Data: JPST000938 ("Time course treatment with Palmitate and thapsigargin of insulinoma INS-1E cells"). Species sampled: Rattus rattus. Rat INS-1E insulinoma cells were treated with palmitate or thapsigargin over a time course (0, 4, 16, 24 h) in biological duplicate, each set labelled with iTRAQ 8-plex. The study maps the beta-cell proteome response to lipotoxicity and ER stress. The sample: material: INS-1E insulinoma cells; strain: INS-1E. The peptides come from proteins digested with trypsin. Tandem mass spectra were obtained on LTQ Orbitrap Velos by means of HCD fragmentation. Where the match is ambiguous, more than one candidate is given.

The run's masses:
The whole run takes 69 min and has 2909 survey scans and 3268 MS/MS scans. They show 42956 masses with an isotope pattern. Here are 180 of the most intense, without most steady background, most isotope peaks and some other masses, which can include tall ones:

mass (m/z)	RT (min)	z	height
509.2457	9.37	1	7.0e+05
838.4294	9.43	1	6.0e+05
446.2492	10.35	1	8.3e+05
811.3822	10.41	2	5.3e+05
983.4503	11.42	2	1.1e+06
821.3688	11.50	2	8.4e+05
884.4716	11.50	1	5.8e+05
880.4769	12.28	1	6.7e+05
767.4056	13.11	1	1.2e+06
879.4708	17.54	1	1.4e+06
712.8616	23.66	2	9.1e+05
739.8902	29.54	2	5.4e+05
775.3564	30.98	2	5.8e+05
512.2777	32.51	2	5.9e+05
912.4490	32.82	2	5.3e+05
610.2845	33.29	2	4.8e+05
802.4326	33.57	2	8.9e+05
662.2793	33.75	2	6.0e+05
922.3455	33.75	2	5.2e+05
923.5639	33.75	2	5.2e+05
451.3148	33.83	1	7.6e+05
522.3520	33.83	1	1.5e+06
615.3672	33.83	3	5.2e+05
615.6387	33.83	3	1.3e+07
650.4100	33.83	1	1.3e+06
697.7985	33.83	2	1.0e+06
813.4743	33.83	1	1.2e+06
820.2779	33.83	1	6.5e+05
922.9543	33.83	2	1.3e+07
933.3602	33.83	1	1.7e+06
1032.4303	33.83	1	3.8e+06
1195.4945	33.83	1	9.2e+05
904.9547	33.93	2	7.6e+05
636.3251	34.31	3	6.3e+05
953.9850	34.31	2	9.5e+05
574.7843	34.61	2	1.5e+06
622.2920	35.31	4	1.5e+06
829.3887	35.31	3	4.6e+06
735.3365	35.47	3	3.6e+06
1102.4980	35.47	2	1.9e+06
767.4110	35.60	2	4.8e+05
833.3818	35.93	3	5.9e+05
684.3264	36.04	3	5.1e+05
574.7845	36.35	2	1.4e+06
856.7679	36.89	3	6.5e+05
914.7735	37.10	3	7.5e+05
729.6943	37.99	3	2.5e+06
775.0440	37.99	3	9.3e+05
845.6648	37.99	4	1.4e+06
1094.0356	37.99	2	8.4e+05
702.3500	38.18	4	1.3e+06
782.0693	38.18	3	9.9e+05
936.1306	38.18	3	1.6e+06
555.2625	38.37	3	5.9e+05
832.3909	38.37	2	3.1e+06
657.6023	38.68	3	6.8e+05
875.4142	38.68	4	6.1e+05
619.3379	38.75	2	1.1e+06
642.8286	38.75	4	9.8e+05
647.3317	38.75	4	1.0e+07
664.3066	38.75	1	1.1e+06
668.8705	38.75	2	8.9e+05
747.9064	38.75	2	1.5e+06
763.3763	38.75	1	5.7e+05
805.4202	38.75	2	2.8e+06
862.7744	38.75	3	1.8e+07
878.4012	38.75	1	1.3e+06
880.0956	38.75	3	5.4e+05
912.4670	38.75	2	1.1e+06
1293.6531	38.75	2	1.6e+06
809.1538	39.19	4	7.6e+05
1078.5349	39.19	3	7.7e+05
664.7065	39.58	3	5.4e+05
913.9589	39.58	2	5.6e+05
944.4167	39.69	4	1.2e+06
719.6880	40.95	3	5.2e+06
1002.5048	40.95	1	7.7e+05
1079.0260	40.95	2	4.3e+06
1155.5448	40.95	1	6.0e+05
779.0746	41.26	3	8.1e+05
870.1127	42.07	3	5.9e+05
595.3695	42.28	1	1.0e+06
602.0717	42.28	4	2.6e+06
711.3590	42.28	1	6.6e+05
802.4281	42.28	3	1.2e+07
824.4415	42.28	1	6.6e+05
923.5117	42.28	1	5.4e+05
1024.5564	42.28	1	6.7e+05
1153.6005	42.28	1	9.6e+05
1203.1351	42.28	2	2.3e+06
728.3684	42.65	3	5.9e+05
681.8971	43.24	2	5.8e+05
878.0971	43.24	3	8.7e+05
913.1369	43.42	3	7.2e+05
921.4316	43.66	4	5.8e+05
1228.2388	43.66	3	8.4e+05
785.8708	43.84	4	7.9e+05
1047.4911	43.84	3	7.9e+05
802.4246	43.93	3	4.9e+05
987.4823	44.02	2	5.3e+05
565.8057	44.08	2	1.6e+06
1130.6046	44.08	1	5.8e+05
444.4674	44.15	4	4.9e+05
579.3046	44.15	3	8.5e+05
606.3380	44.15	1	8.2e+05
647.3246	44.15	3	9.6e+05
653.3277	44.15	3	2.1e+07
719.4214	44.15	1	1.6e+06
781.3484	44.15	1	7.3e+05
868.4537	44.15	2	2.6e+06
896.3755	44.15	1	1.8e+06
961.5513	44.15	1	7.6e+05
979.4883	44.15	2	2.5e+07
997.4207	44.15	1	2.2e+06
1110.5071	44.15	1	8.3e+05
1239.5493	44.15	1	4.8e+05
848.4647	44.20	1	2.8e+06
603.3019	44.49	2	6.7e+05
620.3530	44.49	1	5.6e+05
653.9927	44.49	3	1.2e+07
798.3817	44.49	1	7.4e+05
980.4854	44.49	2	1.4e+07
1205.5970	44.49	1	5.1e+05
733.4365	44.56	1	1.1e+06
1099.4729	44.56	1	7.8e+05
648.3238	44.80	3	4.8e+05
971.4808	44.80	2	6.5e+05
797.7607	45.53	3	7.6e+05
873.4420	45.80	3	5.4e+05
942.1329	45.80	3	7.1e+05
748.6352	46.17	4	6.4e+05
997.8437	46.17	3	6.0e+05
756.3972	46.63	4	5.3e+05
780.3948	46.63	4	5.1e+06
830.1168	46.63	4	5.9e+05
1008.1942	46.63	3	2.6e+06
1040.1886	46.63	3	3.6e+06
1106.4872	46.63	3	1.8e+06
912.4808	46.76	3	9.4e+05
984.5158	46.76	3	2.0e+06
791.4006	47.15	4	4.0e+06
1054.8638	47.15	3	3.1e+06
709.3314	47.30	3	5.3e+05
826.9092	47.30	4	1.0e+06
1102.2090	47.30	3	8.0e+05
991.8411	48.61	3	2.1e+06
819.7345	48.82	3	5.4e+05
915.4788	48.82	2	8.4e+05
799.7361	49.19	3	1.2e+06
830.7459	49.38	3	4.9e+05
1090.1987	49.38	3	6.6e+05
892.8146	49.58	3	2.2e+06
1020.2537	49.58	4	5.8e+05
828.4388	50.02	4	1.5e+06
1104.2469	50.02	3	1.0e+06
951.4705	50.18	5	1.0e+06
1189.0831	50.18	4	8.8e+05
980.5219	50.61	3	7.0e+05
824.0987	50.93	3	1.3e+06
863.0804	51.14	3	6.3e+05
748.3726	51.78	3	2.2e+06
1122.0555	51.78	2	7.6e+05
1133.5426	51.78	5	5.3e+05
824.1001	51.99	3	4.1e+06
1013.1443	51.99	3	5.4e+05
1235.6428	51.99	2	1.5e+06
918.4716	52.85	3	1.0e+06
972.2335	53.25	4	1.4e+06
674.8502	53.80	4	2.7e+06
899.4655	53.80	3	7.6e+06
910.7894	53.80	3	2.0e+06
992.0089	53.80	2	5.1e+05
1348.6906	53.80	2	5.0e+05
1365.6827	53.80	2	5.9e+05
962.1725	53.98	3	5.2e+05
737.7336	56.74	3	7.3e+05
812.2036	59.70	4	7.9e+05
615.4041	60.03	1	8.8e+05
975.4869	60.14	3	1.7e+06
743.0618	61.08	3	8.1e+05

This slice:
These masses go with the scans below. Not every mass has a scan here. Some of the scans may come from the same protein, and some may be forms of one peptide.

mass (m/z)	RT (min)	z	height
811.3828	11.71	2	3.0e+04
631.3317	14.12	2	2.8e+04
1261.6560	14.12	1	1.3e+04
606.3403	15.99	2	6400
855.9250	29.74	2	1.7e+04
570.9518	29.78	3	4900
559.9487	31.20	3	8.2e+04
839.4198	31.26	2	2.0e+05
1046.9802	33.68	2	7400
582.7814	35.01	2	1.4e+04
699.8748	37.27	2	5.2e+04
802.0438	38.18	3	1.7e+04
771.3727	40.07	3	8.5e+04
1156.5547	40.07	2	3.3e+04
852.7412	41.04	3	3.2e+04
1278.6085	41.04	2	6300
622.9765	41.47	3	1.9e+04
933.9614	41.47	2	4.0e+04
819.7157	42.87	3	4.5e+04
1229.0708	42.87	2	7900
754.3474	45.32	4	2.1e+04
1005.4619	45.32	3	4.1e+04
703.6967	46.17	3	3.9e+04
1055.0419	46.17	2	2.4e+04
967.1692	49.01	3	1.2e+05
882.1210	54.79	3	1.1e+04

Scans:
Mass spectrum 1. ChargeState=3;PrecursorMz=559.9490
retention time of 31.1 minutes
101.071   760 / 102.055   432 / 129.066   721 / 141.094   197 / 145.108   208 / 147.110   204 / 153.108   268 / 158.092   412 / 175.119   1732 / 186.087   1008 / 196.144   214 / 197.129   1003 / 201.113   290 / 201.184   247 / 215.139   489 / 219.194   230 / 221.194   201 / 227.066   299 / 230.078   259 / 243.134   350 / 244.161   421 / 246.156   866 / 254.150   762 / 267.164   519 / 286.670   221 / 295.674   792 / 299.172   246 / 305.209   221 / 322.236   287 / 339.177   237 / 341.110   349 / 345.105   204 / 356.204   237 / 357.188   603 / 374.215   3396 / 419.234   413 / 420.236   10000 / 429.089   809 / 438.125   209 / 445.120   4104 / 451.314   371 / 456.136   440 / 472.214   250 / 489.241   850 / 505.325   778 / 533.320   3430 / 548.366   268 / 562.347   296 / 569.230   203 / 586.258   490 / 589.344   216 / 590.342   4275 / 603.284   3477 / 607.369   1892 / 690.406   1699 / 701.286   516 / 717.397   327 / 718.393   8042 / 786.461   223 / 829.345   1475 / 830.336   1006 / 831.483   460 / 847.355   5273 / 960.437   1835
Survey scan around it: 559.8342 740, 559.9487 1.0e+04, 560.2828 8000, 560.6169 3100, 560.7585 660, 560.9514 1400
Peak assignments: {"y1": 175.12, "y2": 246.16, "y3": 374.22, "y4": 489.24, "y5": 603.28, "y7": 847.36, "y8": 960.44, "b1": 420.24, "b2": 533.32, "b3": 590.34, "b5": 831.48, "y1-NH3": 158.09, "y3-H2O": 356.20, "y3-NH3": 357.19, "y4-NH3": 472.21, "y5-NH3": 586.26, "y6-NH3": 701.29, "y7-H2O": 829.35, "y7-NH3": 830.34, "a2": 505.33, "a3": 562.35, "GQ internal": 186.09, "IE-CO internal": 215.14, "DN internal": 230.08, "IE internal": 243.13, "LGQ internal": 299.17, "DND internal": 345.11, "imm. Q": 101.07, "imm. E": 102.06, "cleaved tag": 305.21}
Suggested sequence: [+304.2054]-DLGQIEDNDQAR 99%
Source protein: Disco-interacting protein 2 homolog C (Dip2c, D3ZZB0, Rattus norvegicus)

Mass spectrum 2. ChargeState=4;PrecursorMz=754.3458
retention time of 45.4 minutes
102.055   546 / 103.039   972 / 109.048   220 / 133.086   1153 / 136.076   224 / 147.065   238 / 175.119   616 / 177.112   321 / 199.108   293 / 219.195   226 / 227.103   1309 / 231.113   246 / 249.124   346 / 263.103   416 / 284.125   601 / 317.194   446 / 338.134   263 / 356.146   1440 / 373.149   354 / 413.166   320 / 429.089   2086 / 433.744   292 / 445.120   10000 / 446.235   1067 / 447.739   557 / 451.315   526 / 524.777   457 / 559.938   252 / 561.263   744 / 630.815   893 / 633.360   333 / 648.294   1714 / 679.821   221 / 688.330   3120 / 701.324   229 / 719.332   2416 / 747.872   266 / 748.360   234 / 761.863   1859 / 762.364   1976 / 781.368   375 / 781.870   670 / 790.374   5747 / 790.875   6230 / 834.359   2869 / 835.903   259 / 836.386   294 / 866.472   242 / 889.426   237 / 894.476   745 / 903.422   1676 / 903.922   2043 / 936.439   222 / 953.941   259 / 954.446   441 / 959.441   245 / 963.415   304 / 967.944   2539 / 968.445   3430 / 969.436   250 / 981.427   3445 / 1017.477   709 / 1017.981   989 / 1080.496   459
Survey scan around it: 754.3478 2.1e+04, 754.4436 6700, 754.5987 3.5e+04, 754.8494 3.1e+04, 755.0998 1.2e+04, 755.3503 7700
Peak assignments: {"y1": 175.12, "y3": 317.19, "y4": 446.24, "y5": 561.26, "y6": 648.29, "y7": 719.33, "y8": 834.36, "y9": 981.43, "y10": 1080.50, "b3": 633.36, "b5": 894.48, "b5 2+": 447.74, "b7 2+": 524.78, "b9 2+": 630.82, "b10 2+": 688.33, "b11 2+": 761.86, "b12 2+": 790.37, "b14 2+": 903.42, "b15 2+": 967.94, "b16 2+": 1017.48, "y7-H2O": 701.32, "y9-H2O": 963.42, "b10-NH3 2+": 679.82, "b12-H2O 2+": 781.37, "a5": 866.47, "PE-CO internal": 199.11, "PE internal": 227.10, "DF internal": 263.10, "GPE internal": 284.13, "PEE-H2O internal": 338.13, "PEE internal": 356.15, "GPEE internal": 413.17, "imm. E": 102.06, "b11 2+ isotope": 762.36, "b12-H2O 2+ isotope": 781.87, "b12 2+ isotope": 790.88, "b14 2+ isotope": 903.92, "b15 2+ isotope": 968.45, "b16 2+ isotope": 1017.98}
Suggested sequence: [+304.2054]-GRDNFPGPDDFGPEEVFDASDEAAR 99%
Source protein: WD repeat domain 33 (Wdr33, A0ABK0M9S0, Rattus norvegicus)

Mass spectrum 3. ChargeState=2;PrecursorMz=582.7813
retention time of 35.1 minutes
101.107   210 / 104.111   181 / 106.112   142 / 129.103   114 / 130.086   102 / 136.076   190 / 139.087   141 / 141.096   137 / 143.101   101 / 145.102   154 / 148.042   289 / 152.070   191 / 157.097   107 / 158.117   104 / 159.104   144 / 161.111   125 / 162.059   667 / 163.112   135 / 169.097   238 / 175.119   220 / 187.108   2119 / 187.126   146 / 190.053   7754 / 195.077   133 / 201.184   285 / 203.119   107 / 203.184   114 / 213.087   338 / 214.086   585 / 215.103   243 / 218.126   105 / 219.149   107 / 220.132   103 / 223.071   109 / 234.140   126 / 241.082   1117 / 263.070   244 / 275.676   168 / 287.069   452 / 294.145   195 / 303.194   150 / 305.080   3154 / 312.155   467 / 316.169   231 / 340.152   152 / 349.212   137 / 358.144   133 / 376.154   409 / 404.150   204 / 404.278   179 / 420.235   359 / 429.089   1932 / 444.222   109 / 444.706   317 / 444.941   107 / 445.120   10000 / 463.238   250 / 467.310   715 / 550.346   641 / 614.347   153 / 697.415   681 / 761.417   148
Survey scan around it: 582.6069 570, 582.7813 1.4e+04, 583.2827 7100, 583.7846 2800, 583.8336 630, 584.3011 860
Peak assignments: none made
Suggested sequence: none found

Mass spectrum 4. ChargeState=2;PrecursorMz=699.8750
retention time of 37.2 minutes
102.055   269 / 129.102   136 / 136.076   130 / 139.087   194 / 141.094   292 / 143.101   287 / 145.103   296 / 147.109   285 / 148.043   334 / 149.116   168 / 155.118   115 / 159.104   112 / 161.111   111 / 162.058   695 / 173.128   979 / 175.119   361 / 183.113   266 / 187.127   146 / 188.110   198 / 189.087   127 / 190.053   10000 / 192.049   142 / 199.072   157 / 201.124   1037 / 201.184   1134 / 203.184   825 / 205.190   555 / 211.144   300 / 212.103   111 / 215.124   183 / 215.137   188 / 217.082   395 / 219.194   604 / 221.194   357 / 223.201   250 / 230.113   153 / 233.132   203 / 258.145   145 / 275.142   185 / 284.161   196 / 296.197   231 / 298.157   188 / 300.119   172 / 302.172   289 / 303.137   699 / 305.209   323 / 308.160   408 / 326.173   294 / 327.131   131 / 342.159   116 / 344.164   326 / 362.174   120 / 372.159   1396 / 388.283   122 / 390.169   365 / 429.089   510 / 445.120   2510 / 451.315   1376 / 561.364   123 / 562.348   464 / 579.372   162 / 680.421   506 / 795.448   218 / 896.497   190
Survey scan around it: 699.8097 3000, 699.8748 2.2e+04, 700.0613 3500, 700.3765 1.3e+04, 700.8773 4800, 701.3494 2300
Peak assignments: {"y1": 451.32, "y2": 579.37, "y3": 680.42, "y4": 795.45, "y5": 896.50, "b1": 190.05, "b2": 303.14, "b3": 390.17, "y2-H2O": 561.36, "y2-NH3": 562.35, "b3-CH4SO": 326.17, "b3-H2O": 372.16, "a1": 162.06, "a2": 275.14, "a3": 362.17, "IS-CO internal": 173.13, "IS-H2O internal": 183.11, "TD-CO internal": 189.09, "TD-H2O internal": 199.07, "IS internal": 201.12, "TQ-H2O internal": 212.10, "LT internal": 215.14, "TD internal": 217.08, "TQ internal": 230.11, "SLT-H2O internal": 284.16, "SLT internal": 302.17, "cleaved tag": 305.21}
Suggested sequence: [+42.0106]-M[+15.9949]ISLTDTQK[+304.2054] 99%
Source protein: Golgi transport 1B (Golt1b, B0BNB0, Rattus norvegicus)

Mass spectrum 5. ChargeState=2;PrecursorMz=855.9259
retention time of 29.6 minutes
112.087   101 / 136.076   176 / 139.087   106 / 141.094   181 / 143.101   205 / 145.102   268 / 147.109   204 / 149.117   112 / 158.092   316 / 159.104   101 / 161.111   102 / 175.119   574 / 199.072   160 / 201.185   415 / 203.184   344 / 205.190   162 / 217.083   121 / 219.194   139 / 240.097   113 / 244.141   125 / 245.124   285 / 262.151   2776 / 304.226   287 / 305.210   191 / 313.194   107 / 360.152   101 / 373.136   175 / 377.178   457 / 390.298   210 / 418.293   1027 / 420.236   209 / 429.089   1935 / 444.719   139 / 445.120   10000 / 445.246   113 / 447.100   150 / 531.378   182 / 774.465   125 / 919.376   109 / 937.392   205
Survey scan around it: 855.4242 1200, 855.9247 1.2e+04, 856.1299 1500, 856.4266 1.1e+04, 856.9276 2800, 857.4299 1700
Peak assignments: {"y1": 175.12, "y2": 262.15, "y3": 377.18, "y8": 937.39, "b1": 418.29, "b2": 531.38, "b4": 774.47, "y1-NH3": 158.09, "y2-H2O": 244.14, "y2-NH3": 245.12, "y3-NH3": 360.15, "y8-H2O": 919.38, "a1": 390.30, "QDE internal": 373.14, "imm. R-NH3": 112.09, "cleaved tag": 305.21}
Suggested sequence: [+304.2054]-LLQDEQSTDDSR 99%
Source protein: Coiled coil domain containing 88A (Ccdc88a, A0ABK0LW68, Rattus norvegicus)

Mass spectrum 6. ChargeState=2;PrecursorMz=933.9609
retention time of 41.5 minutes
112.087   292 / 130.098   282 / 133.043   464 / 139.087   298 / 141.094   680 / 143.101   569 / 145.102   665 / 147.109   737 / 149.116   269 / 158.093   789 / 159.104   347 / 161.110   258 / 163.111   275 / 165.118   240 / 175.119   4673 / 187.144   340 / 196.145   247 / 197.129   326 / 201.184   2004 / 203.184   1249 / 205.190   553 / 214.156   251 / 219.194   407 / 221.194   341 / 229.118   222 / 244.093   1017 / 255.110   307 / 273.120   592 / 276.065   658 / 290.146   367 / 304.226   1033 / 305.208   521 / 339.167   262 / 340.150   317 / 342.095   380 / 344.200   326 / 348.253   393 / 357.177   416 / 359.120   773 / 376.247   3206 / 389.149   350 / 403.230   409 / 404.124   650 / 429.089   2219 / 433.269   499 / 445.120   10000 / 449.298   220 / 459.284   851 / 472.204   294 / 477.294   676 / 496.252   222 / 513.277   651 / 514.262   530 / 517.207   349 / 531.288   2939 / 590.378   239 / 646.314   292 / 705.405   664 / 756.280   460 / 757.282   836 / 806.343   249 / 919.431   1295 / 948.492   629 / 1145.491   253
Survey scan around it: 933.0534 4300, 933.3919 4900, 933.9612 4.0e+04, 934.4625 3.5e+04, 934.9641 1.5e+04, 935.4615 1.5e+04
Peak assignments: {"y1": 175.12, "y2": 290.15, "y3": 403.23, "y4": 531.29, "y5": 646.31, "y6": 806.34, "y7": 919.43, "b1": 376.25, "b2": 477.29, "b3": 590.38, "b4": 705.41, "b6": 948.49, "y1-NH3": 158.09, "y2-NH3": 273.12, "y4-H2O": 513.28, "y4-NH3": 514.26, "y9-NH3": 1145.49, "b2-H2O": 459.28, "a1": 348.25, "a2": 449.30, "LDQ internal": 357.18, "DQD internal": 359.12, "DLC[+57.0215] internal": 389.15, "C[+57.0215]DQ internal": 404.12, "LDQD internal": 472.20, "QDLC[+57.0215] internal": 517.21, "imm. R-NH3": 112.09, "imm. C(cam)": 133.04, "cleaved tag": 305.21}
Suggested sequence: [+304.2054]-ATLDQDLC[+57.0215]DQLDR 99%
Source protein: Chromatin assembly factor 1 subunit A (Chaf1a, A0ABK0LHP5, Rattus norvegicus)

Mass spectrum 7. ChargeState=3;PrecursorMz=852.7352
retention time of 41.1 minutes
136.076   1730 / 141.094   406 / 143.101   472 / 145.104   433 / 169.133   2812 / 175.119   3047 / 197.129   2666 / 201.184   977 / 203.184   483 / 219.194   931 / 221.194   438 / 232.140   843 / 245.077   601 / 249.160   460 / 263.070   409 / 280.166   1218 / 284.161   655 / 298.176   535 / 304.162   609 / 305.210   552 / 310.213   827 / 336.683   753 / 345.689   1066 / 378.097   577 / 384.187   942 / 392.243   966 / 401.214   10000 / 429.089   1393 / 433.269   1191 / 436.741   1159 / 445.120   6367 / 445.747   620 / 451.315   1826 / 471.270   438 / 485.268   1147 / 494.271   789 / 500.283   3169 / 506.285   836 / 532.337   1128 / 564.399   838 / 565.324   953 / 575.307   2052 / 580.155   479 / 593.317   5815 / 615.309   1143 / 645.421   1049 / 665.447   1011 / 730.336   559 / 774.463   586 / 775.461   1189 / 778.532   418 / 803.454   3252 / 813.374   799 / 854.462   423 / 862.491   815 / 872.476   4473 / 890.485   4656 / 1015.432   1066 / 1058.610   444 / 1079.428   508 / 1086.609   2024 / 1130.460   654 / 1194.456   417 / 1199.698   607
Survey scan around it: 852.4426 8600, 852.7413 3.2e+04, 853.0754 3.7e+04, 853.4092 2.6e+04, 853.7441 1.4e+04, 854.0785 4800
Peak assignments: {"y1": 175.12, "y2": 304.16, "y3": 401.21, "y4": 500.28, "y5": 615.31, "y6": 730.34, "y9": 1079.43, "y10": 1194.46, "b1": 392.24, "b3": 506.29, "b4": 593.32, "b6": 803.45, "b7": 890.49, "b9": 1086.61, "b10": 1199.70, "y3-NH3": 384.19, "y7-CH4SO": 813.37, "y9-CH4SO": 1015.43, "y10-CH4SO": 1130.46, "b4-H2O": 575.31, "b7-H2O": 872.48, "a4": 565.32, "a6": 775.46, "a7": 862.49, "a9": 1058.61, "PV-CO internal": 169.13, "PV internal": 197.13, "DM[+15.9949] internal": 263.07, "SPL-H2O internal": 280.17, "SPV internal": 284.16, "SPL internal": 298.18, "PVI internal": 310.21, "DM[+15.9949]D internal": 378.10, "imm. Y": 136.08, "cleaved tag": 305.21}
Suggested sequence: [+304.2054]-SGGSPLSPVIYDSDM[+15.9949]DDVPER 90%
Source protein: Seizure 6-like protein 2 (Sez6l2, A6I9J3, Rattus norvegicus)

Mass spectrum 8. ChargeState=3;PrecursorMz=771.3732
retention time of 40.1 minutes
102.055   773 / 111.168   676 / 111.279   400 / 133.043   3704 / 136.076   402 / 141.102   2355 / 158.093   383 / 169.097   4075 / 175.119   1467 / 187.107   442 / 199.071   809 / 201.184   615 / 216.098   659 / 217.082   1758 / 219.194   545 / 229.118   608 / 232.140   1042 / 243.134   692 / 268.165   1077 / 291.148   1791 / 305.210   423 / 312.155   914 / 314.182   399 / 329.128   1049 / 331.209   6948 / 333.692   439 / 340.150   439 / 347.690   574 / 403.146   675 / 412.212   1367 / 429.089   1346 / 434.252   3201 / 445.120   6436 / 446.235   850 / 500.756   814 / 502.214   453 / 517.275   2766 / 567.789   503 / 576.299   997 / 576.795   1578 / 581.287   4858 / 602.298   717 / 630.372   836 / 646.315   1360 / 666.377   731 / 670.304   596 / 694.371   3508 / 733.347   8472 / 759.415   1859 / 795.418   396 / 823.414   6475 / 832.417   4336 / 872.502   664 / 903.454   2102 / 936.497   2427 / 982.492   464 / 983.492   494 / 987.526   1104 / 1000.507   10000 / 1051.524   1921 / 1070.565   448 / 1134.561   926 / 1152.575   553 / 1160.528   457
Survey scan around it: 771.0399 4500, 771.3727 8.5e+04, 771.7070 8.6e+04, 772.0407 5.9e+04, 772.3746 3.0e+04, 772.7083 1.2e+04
Peak assignments: {"y1": 175.12, "y2": 232.14, "y3": 331.21, "y4": 446.24, "y5": 517.28, "y6": 646.32, "y7": 733.35, "y8": 832.42, "y9": 903.45, "y10": 1000.51, "y10 2+": 500.76, "y11": 1160.53, "b1": 434.25, "b2": 581.29, "b3": 694.37, "b4": 823.41, "b5": 936.50, "b6": 1051.52, "b7": 1152.58, "y1-NH3": 158.09, "y3-NH3": 314.18, "y10-H2O": 982.49, "b3-CH4SO": 630.37, "b4-CH4SO": 759.42, "b5-CH4SO": 872.50, "b6-CH4SO": 987.53, "b7-H2O": 1134.56, "a3": 666.38, "a4": 795.42, "PA-CO internal": 141.10, "PA internal": 169.10, "VS internal": 187.11, "DT-H2O internal": 199.07, "DT internal": 217.08, "LD internal": 229.12, "IE internal": 243.13, "PAV internal": 268.17, "C[+57.0215]PA internal": 329.13, "SEAD internal": 403.15, "imm. E": 102.06, "imm. C(cam)": 133.04, "cleaved tag": 305.21, "y10-H2O isotope": 983.49}
Suggested sequence: [+304.2054]-EM[+15.9949]IELDTC[+57.0215]PAVSEADVGR 99%
Source protein: Protein SON (Son, F1MAQ7, Rattus norvegicus)

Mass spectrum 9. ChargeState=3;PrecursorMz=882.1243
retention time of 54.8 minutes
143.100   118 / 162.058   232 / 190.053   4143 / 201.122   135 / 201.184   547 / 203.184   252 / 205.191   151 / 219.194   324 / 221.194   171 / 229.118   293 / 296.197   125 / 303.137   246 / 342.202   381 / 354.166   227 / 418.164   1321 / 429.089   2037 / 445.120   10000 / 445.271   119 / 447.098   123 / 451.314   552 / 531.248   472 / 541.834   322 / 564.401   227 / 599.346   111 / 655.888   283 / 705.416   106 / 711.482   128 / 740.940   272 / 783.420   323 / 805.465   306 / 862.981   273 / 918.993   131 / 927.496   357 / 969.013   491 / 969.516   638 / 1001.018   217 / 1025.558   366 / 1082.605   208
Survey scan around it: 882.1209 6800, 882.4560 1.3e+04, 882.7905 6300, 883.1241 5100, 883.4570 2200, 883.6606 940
Peak assignments: {"y1": 451.31, "y2": 564.40, "y7 2+": 541.83, "y8 2+": 599.35, "y9 2+": 655.89, "y10 2+": 705.42, "y11 2+": 740.94, "y12 2+": 805.47, "y13 2+": 862.98, "y14 2+": 927.50, "y15 2+": 1001.02, "b1": 190.05, "b2": 303.14, "b3": 418.16, "b4": 531.25, "y14-NH3 2+": 918.99, "y15-CH4SO 2+": 969.01, "b3-CH4SO": 354.17, "a1": 162.06, "LDL internal": 342.20, "y15-CH4SO 2+ isotope": 969.52}
Suggested sequence: [+42.0106]-M[+15.9949]LDLLM[+15.9949]EDEAVLDRGASFLK[+304.2054] 99%
Source protein: Anion exchange protein (Slc4a4, A0A8I6ABC3, Rattus norvegicus)

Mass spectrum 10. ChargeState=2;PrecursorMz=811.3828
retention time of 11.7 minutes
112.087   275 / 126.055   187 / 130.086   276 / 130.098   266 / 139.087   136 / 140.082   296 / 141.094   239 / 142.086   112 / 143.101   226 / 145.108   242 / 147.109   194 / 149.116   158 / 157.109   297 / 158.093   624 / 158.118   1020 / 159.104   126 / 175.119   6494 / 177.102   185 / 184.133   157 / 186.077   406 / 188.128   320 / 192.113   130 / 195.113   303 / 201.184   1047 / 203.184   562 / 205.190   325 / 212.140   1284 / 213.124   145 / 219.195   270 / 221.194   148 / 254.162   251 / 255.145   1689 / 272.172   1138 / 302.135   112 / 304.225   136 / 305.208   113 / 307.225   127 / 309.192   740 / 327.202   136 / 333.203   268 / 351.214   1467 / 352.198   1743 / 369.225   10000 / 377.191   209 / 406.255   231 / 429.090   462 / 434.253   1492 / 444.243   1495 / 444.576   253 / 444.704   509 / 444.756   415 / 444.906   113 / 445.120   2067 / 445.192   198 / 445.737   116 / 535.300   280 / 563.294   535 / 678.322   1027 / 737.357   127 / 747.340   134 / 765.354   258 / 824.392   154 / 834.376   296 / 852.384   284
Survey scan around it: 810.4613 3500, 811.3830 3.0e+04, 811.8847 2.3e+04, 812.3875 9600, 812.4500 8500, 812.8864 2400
Peak assignments: {"y1": 175.12, "y2": 272.17, "y3": 369.23, "b1": 434.25, "b2": 563.29, "b3": 678.32, "b4": 765.35, "b5": 852.38, "y1-H2O": 157.11, "y1-NH3": 158.09, "y2-H2O": 254.16, "y2-NH3": 255.15, "y3-H2O": 351.21, "y3-NH3": 352.20, "b4-H2O": 747.34, "b5-H2O": 834.38, "a1": 406.26, "a2": 535.30, "a4": 737.36, "a5": 824.39, "PP internal": 195.11, "imm. R-NH3": 112.09, "cleaved tag": 305.21}
Suggested sequence: [+304.2054]-EEDSSAGTGDPPR 99%
Source protein: Ubiquitin carboxyl-terminal hydrolase (Usp5, A6ILL7, Rattus norvegicus)

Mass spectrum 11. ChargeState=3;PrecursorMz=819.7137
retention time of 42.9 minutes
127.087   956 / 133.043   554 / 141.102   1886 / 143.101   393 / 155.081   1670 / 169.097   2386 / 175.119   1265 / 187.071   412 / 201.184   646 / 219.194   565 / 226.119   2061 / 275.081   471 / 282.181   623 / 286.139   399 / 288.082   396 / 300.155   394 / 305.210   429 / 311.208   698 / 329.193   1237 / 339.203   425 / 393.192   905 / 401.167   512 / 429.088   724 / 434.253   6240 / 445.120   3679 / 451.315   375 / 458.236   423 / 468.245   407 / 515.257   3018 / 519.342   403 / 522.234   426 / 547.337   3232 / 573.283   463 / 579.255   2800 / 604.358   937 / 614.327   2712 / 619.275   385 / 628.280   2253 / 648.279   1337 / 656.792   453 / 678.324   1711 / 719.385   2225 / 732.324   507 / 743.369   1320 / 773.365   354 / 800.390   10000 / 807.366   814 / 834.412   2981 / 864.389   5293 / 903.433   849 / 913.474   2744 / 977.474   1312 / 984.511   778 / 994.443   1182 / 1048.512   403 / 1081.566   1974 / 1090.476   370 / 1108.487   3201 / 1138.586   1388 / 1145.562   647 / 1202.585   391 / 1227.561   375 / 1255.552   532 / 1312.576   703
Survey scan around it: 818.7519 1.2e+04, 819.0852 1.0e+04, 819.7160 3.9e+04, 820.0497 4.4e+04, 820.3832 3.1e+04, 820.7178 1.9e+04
Peak assignments: {"y1": 175.12, "y3": 393.19, "y4": 522.23, "y5": 579.26, "y6": 678.32, "y7": 807.37, "y8": 864.39, "y9": 977.47, "y10": 1048.51, "y11": 1145.56, "y11 2+": 573.28, "y12": 1202.59, "b1": 434.25, "b2": 547.34, "b3": 604.36, "b4": 719.39, "b5": 834.41, "b6": 994.44, "b7": 1108.49, "b8": 1255.55, "b9": 1312.58, "y3-CH4SO": 329.19, "y4-CH4SO": 458.24, "y5-CH4SO": 515.26, "y6-CH4SO": 614.33, "y7-CH4SO": 743.37, "y8-CH4SO": 800.39, "y9-CH4SO": 913.47, "y10-CH4SO": 984.51, "y11-CH4SO": 1081.57, "y12-CH4SO": 1138.59, "b7-H2O": 1090.48, "a2": 519.34, "a8": 1227.56, "GP-CO internal": 127.09, "PA-CO internal": 141.10, "GP internal": 155.08, "PA internal": 169.10, "GE internal": 187.07, "GPA internal": 226.12, "C[+57.0215]N internal": 275.08, "PAL internal": 282.18, "LGD internal": 286.14, "GDD internal": 288.08, "LGE internal": 300.16, "GPAL internal": 339.20, "LGDD internal": 401.17, "PALGE internal": 468.25, "imm. C(cam)": 133.04, "cleaved tag": 305.21}
Suggested sequence: [+304.2054]-ELGDDC[+57.0215]NFGPALGEVGEAM[+15.9949]R 99%
Source protein: Endophilin-A1 (Sh3gl2, O35179, Rattus norvegicus)

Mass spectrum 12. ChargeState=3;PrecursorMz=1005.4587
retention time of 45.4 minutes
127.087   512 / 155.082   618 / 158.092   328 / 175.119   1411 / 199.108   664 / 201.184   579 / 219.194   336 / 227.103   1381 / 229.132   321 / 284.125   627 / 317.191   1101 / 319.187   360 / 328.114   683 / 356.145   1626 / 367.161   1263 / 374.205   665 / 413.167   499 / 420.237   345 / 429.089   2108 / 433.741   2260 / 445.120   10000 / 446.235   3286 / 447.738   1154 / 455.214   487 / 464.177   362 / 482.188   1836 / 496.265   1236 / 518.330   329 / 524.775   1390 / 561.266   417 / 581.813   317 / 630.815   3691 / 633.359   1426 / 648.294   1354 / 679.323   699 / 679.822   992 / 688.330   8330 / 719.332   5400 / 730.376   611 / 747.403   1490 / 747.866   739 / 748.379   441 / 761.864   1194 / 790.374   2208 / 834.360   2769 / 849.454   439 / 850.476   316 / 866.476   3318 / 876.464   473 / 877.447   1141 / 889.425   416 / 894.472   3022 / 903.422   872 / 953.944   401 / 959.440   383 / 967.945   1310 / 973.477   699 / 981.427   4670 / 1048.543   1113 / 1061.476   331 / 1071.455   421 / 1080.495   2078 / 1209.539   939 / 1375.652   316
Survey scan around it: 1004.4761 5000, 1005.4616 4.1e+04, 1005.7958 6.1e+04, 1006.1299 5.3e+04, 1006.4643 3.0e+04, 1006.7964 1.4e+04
The same neutral mass as scan 2, in a different charge state and at about the same time. The peaks in common include that scan's y3, y4, y5, y6, y7, y8, y9 and y10.
Peak assignments: {"y1": 175.12, "y3": 317.19, "y4": 446.24, "y5": 561.27, "y6": 648.29, "y7": 719.33, "y8": 834.36, "y9": 981.43, "y10": 1080.50, "y11": 1209.54, "b2": 518.33, "b3": 633.36, "b4": 747.40, "b4 2+": 374.21, "b5": 894.47, "b5 2+": 447.74, "b6 2+": 496.27, "b7": 1048.54, "b7 2+": 524.78, "b9 2+": 630.82, "b10": 1375.65, "b10 2+": 688.33, "b11 2+": 761.86, "b12 2+": 790.37, "b14 2+": 903.42, "b15 2+": 967.95, "y1-NH3": 158.09, "y2-NH3": 229.13, "b4-NH3": 730.38, "b5-H2O": 876.46, "b5-NH3": 877.45, "b10-H2O 2+": 679.32, "b10-NH3 2+": 679.82, "b15-NH3 2+": 959.44, "a5": 866.48, "PG-CO internal": 127.09, "PG internal": 155.08, "PE-CO internal": 199.11, "PE internal": 227.10, "GPE internal": 284.13, "PDD internal": 328.11, "PEE internal": 356.15, "PGPD internal": 367.16, "GPEE internal": 413.17, "PEEV internal": 455.21, "PGPDD internal": 482.19}
Suggested sequence: [+304.2054]-GRDNFPGPDDFGPEEVFDASDEAAR 99%
Source protein: WD repeat domain 33 (Wdr33, A0ABK0M9S0, Rattus norvegicus)

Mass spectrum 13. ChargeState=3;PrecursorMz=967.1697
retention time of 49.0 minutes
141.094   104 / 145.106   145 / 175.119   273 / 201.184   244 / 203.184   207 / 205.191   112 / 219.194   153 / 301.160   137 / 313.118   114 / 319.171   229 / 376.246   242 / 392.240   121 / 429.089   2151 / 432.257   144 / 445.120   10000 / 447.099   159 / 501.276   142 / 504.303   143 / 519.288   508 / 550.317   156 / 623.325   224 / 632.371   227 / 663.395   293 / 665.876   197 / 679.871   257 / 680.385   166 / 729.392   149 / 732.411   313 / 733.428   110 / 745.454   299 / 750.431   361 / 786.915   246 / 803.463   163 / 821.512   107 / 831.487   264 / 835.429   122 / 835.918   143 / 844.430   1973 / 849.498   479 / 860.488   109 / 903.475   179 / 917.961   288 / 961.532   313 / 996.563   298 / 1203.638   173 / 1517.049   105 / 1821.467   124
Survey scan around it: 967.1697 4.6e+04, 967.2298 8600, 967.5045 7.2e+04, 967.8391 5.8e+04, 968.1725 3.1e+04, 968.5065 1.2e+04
Peak assignments: {"y1": 175.12, "y3": 319.17, "y4": 432.26, "y5": 519.29, "y6": 632.37, "y7": 745.45, "y8": 860.49, "y9": 961.53, "y11": 1203.64, "b1": 392.24, "b3": 550.32, "b4": 663.40, "b5": 750.43, "b6": 849.50, "b7": 996.56, "y3-H2O": 301.16, "y5-H2O": 501.28, "b5-H2O": 732.41, "b6-H2O": 831.49, "a6": 821.51}
Suggested sequence: [+304.2054]-STGLSVFN[+0.9840]GGTELQNQTDLLSLSGR 80%; else [+304.2054]-STGLSVFNGGTELQ[+0.9840]NQTDLLSLSGR 5%
Source protein: Isoleucine--tRNA ligase, cytoplasmic (Iars1, F1LS86, Rattus norvegicus)

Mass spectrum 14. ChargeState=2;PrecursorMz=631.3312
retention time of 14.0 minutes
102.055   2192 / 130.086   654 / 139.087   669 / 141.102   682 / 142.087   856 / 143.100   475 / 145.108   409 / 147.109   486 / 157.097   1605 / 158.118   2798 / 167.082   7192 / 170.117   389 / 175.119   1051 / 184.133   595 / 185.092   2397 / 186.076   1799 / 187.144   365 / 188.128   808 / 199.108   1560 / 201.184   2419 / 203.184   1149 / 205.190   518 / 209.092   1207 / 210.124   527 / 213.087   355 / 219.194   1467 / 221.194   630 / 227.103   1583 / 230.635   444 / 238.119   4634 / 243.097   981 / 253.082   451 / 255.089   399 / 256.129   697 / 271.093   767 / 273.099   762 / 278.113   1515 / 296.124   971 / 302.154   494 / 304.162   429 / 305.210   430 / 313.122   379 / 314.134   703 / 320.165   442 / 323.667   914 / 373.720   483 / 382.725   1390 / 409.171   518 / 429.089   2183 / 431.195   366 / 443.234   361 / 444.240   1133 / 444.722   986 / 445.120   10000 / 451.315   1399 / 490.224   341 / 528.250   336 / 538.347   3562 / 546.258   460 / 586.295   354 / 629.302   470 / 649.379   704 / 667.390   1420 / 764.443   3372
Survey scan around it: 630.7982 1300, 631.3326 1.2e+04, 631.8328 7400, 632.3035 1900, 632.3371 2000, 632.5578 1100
Peak assignments: {"y1": 451.32, "y2": 538.35, "y3": 667.39, "y4": 764.44, "y4 2+": 382.73, "b2": 243.10, "y3-H2O": 649.38, "y4-H2O 2+": 373.72, "b4-H2O": 409.17, "imm. E": 102.06, "cleaved tag": 305.21}
Suggested sequence: [+42.0106]-AEPSAPESK[+304.2054] 99%
Source protein: dolichyl-diphosphooligosaccharide--protein glycotransferase (Stt3b, A0ABK0L9F4, Rattus norvegicus)

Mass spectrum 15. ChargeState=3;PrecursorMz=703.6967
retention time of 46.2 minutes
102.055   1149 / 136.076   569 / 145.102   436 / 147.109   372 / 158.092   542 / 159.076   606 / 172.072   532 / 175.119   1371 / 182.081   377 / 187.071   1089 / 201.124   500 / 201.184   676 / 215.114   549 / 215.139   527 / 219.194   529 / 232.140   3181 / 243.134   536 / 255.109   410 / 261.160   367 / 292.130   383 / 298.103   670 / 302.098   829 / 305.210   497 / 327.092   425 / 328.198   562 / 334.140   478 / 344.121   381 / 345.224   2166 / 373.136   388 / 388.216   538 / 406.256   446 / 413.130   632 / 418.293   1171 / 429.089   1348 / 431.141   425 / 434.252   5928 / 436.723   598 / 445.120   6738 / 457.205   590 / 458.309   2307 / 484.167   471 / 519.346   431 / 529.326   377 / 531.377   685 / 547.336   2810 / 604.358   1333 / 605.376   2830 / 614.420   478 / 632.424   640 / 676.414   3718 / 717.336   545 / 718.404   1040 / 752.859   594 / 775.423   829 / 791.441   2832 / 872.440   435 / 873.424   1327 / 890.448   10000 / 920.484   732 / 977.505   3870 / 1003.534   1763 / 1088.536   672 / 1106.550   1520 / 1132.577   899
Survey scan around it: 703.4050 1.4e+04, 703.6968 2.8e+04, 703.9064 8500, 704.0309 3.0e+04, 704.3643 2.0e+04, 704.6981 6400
Peak assignments: {"y1": 175.12, "y2": 232.14, "y3": 345.22, "y4": 458.31, "y5": 605.38, "y6": 676.41, "y7": 791.44, "y8": 920.48, "y9": 977.51, "y10": 1106.55, "b1": 434.25, "b2": 547.34, "b3": 604.36, "b4": 718.40, "b5": 775.42, "b6": 890.45, "b7": 1003.53, "b8": 1132.58, "y1-NH3": 158.09, "y2-NH3": 215.11, "y3-NH3": 328.20, "y10-H2O": 1088.54, "b2-H2O": 529.33, "b6-H2O": 872.44, "b6-NH3": 873.42, "a1": 406.26, "a2": 519.35, "EG-CO internal": 159.08, "GN internal": 172.07, "EG internal": 187.07, "IE-CO internal": 215.14, "IE internal": 243.13, "FL internal": 261.16, "GED internal": 302.10, "DAF internal": 334.14, "GNGD internal": 344.12, "GEDA internal": 373.14, "EGED internal": 431.14, "imm. E": 102.06, "cleaved tag": 305.21}
Suggested sequence: [+304.2054]-ELGNGDIEGEDAFLLGR 99%
Source protein: Leucine zipper protein 1 (Luzp1, Q9ESV1, Rattus norvegicus)

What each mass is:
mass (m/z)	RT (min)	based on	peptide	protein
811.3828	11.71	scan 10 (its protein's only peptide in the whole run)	[+304.2054]-EEDSSAGTGDPPR	Usp5 (rests on one peptide)
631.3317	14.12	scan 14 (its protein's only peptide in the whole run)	[+42.0106]-AEPSAPESK[+304.2054]	Stt3b (rests on one peptide)
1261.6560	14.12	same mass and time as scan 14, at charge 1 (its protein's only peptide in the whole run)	[+42.0106]-AEPSAPESK[+304.2054]	Stt3b (rests on one peptide)
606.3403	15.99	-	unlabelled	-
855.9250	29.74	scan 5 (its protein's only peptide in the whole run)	[+304.2054]-LLQDEQSTDDSR	Ccdc88a (rests on one peptide)
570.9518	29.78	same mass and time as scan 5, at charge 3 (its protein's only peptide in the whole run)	[+304.2054]-LLQDEQSTDDSR	Ccdc88a (rests on one peptide)
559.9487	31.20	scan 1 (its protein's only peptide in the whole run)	[+304.2054]-DLGQIEDNDQAR	Dip2c (rests on one peptide)
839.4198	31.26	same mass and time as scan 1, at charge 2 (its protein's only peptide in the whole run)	[+304.2054]-DLGQIEDNDQAR	Dip2c (rests on one peptide)
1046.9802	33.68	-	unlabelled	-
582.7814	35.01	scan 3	unlabelled	-
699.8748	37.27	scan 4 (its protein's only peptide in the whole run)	[+42.0106]-M[+15.9949]ISLTDTQK[+304.2054]	Golt1b (rests on one peptide)
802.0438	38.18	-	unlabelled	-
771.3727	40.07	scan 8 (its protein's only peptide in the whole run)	[+304.2054]-EM[+15.9949]IELDTC[+57.0215]PAVSEADVGR	Son (rests on one peptide)
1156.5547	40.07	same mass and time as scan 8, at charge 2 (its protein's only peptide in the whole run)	[+304.2054]-EM[+15.9949]IELDTC[+57.0215]PAVSEADVGR	Son (rests on one peptide)
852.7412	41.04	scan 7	[+304.2054]-SGGSPLSPVIYDSDM[+15.9949]DDVPER	Sez6l2
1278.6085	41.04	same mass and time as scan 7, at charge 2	[+304.2054]-SGGSPLSPVIYDSDM[+15.9949]DDVPER	Sez6l2
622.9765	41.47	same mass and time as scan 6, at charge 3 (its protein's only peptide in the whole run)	[+304.2054]-ATLDQDLC[+57.0215]DQLDR	Chaf1a (rests on one peptide)
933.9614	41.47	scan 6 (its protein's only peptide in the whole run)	[+304.2054]-ATLDQDLC[+57.0215]DQLDR	Chaf1a (rests on one peptide)
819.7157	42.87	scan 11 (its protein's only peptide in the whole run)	[+304.2054]-ELGDDC[+57.0215]NFGPALGEVGEAM[+15.9949]R	Sh3gl2 (rests on one peptide)
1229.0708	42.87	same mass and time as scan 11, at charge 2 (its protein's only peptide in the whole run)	[+304.2054]-ELGDDC[+57.0215]NFGPALGEVGEAM[+15.9949]R	Sh3gl2 (rests on one peptide)
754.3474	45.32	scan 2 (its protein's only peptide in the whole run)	[+304.2054]-GRDNFPGPDDFGPEEVFDASDEAAR	Wdr33 (rests on one peptide)
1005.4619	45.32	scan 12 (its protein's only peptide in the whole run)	[+304.2054]-GRDNFPGPDDFGPEEVFDASDEAAR	Wdr33 (rests on one peptide)
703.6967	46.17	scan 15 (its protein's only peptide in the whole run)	[+304.2054]-ELGNGDIEGEDAFLLGR	Luzp1 (rests on one peptide)
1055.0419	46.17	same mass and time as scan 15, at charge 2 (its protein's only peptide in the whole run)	[+304.2054]-ELGNGDIEGEDAFLLGR	Luzp1 (rests on one peptide)
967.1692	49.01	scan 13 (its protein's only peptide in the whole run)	[+304.2054]-STGLSVFN[+0.9840]GGTELQNQTDLLSLSGR (uncertain)	Iars1 (rests on one peptide)
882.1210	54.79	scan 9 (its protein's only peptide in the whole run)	[+42.0106]-M[+15.9949]LDLLM[+15.9949]EDEAVLDRGASFLK[+304.2054]	Slc4a4 (rests on one peptide)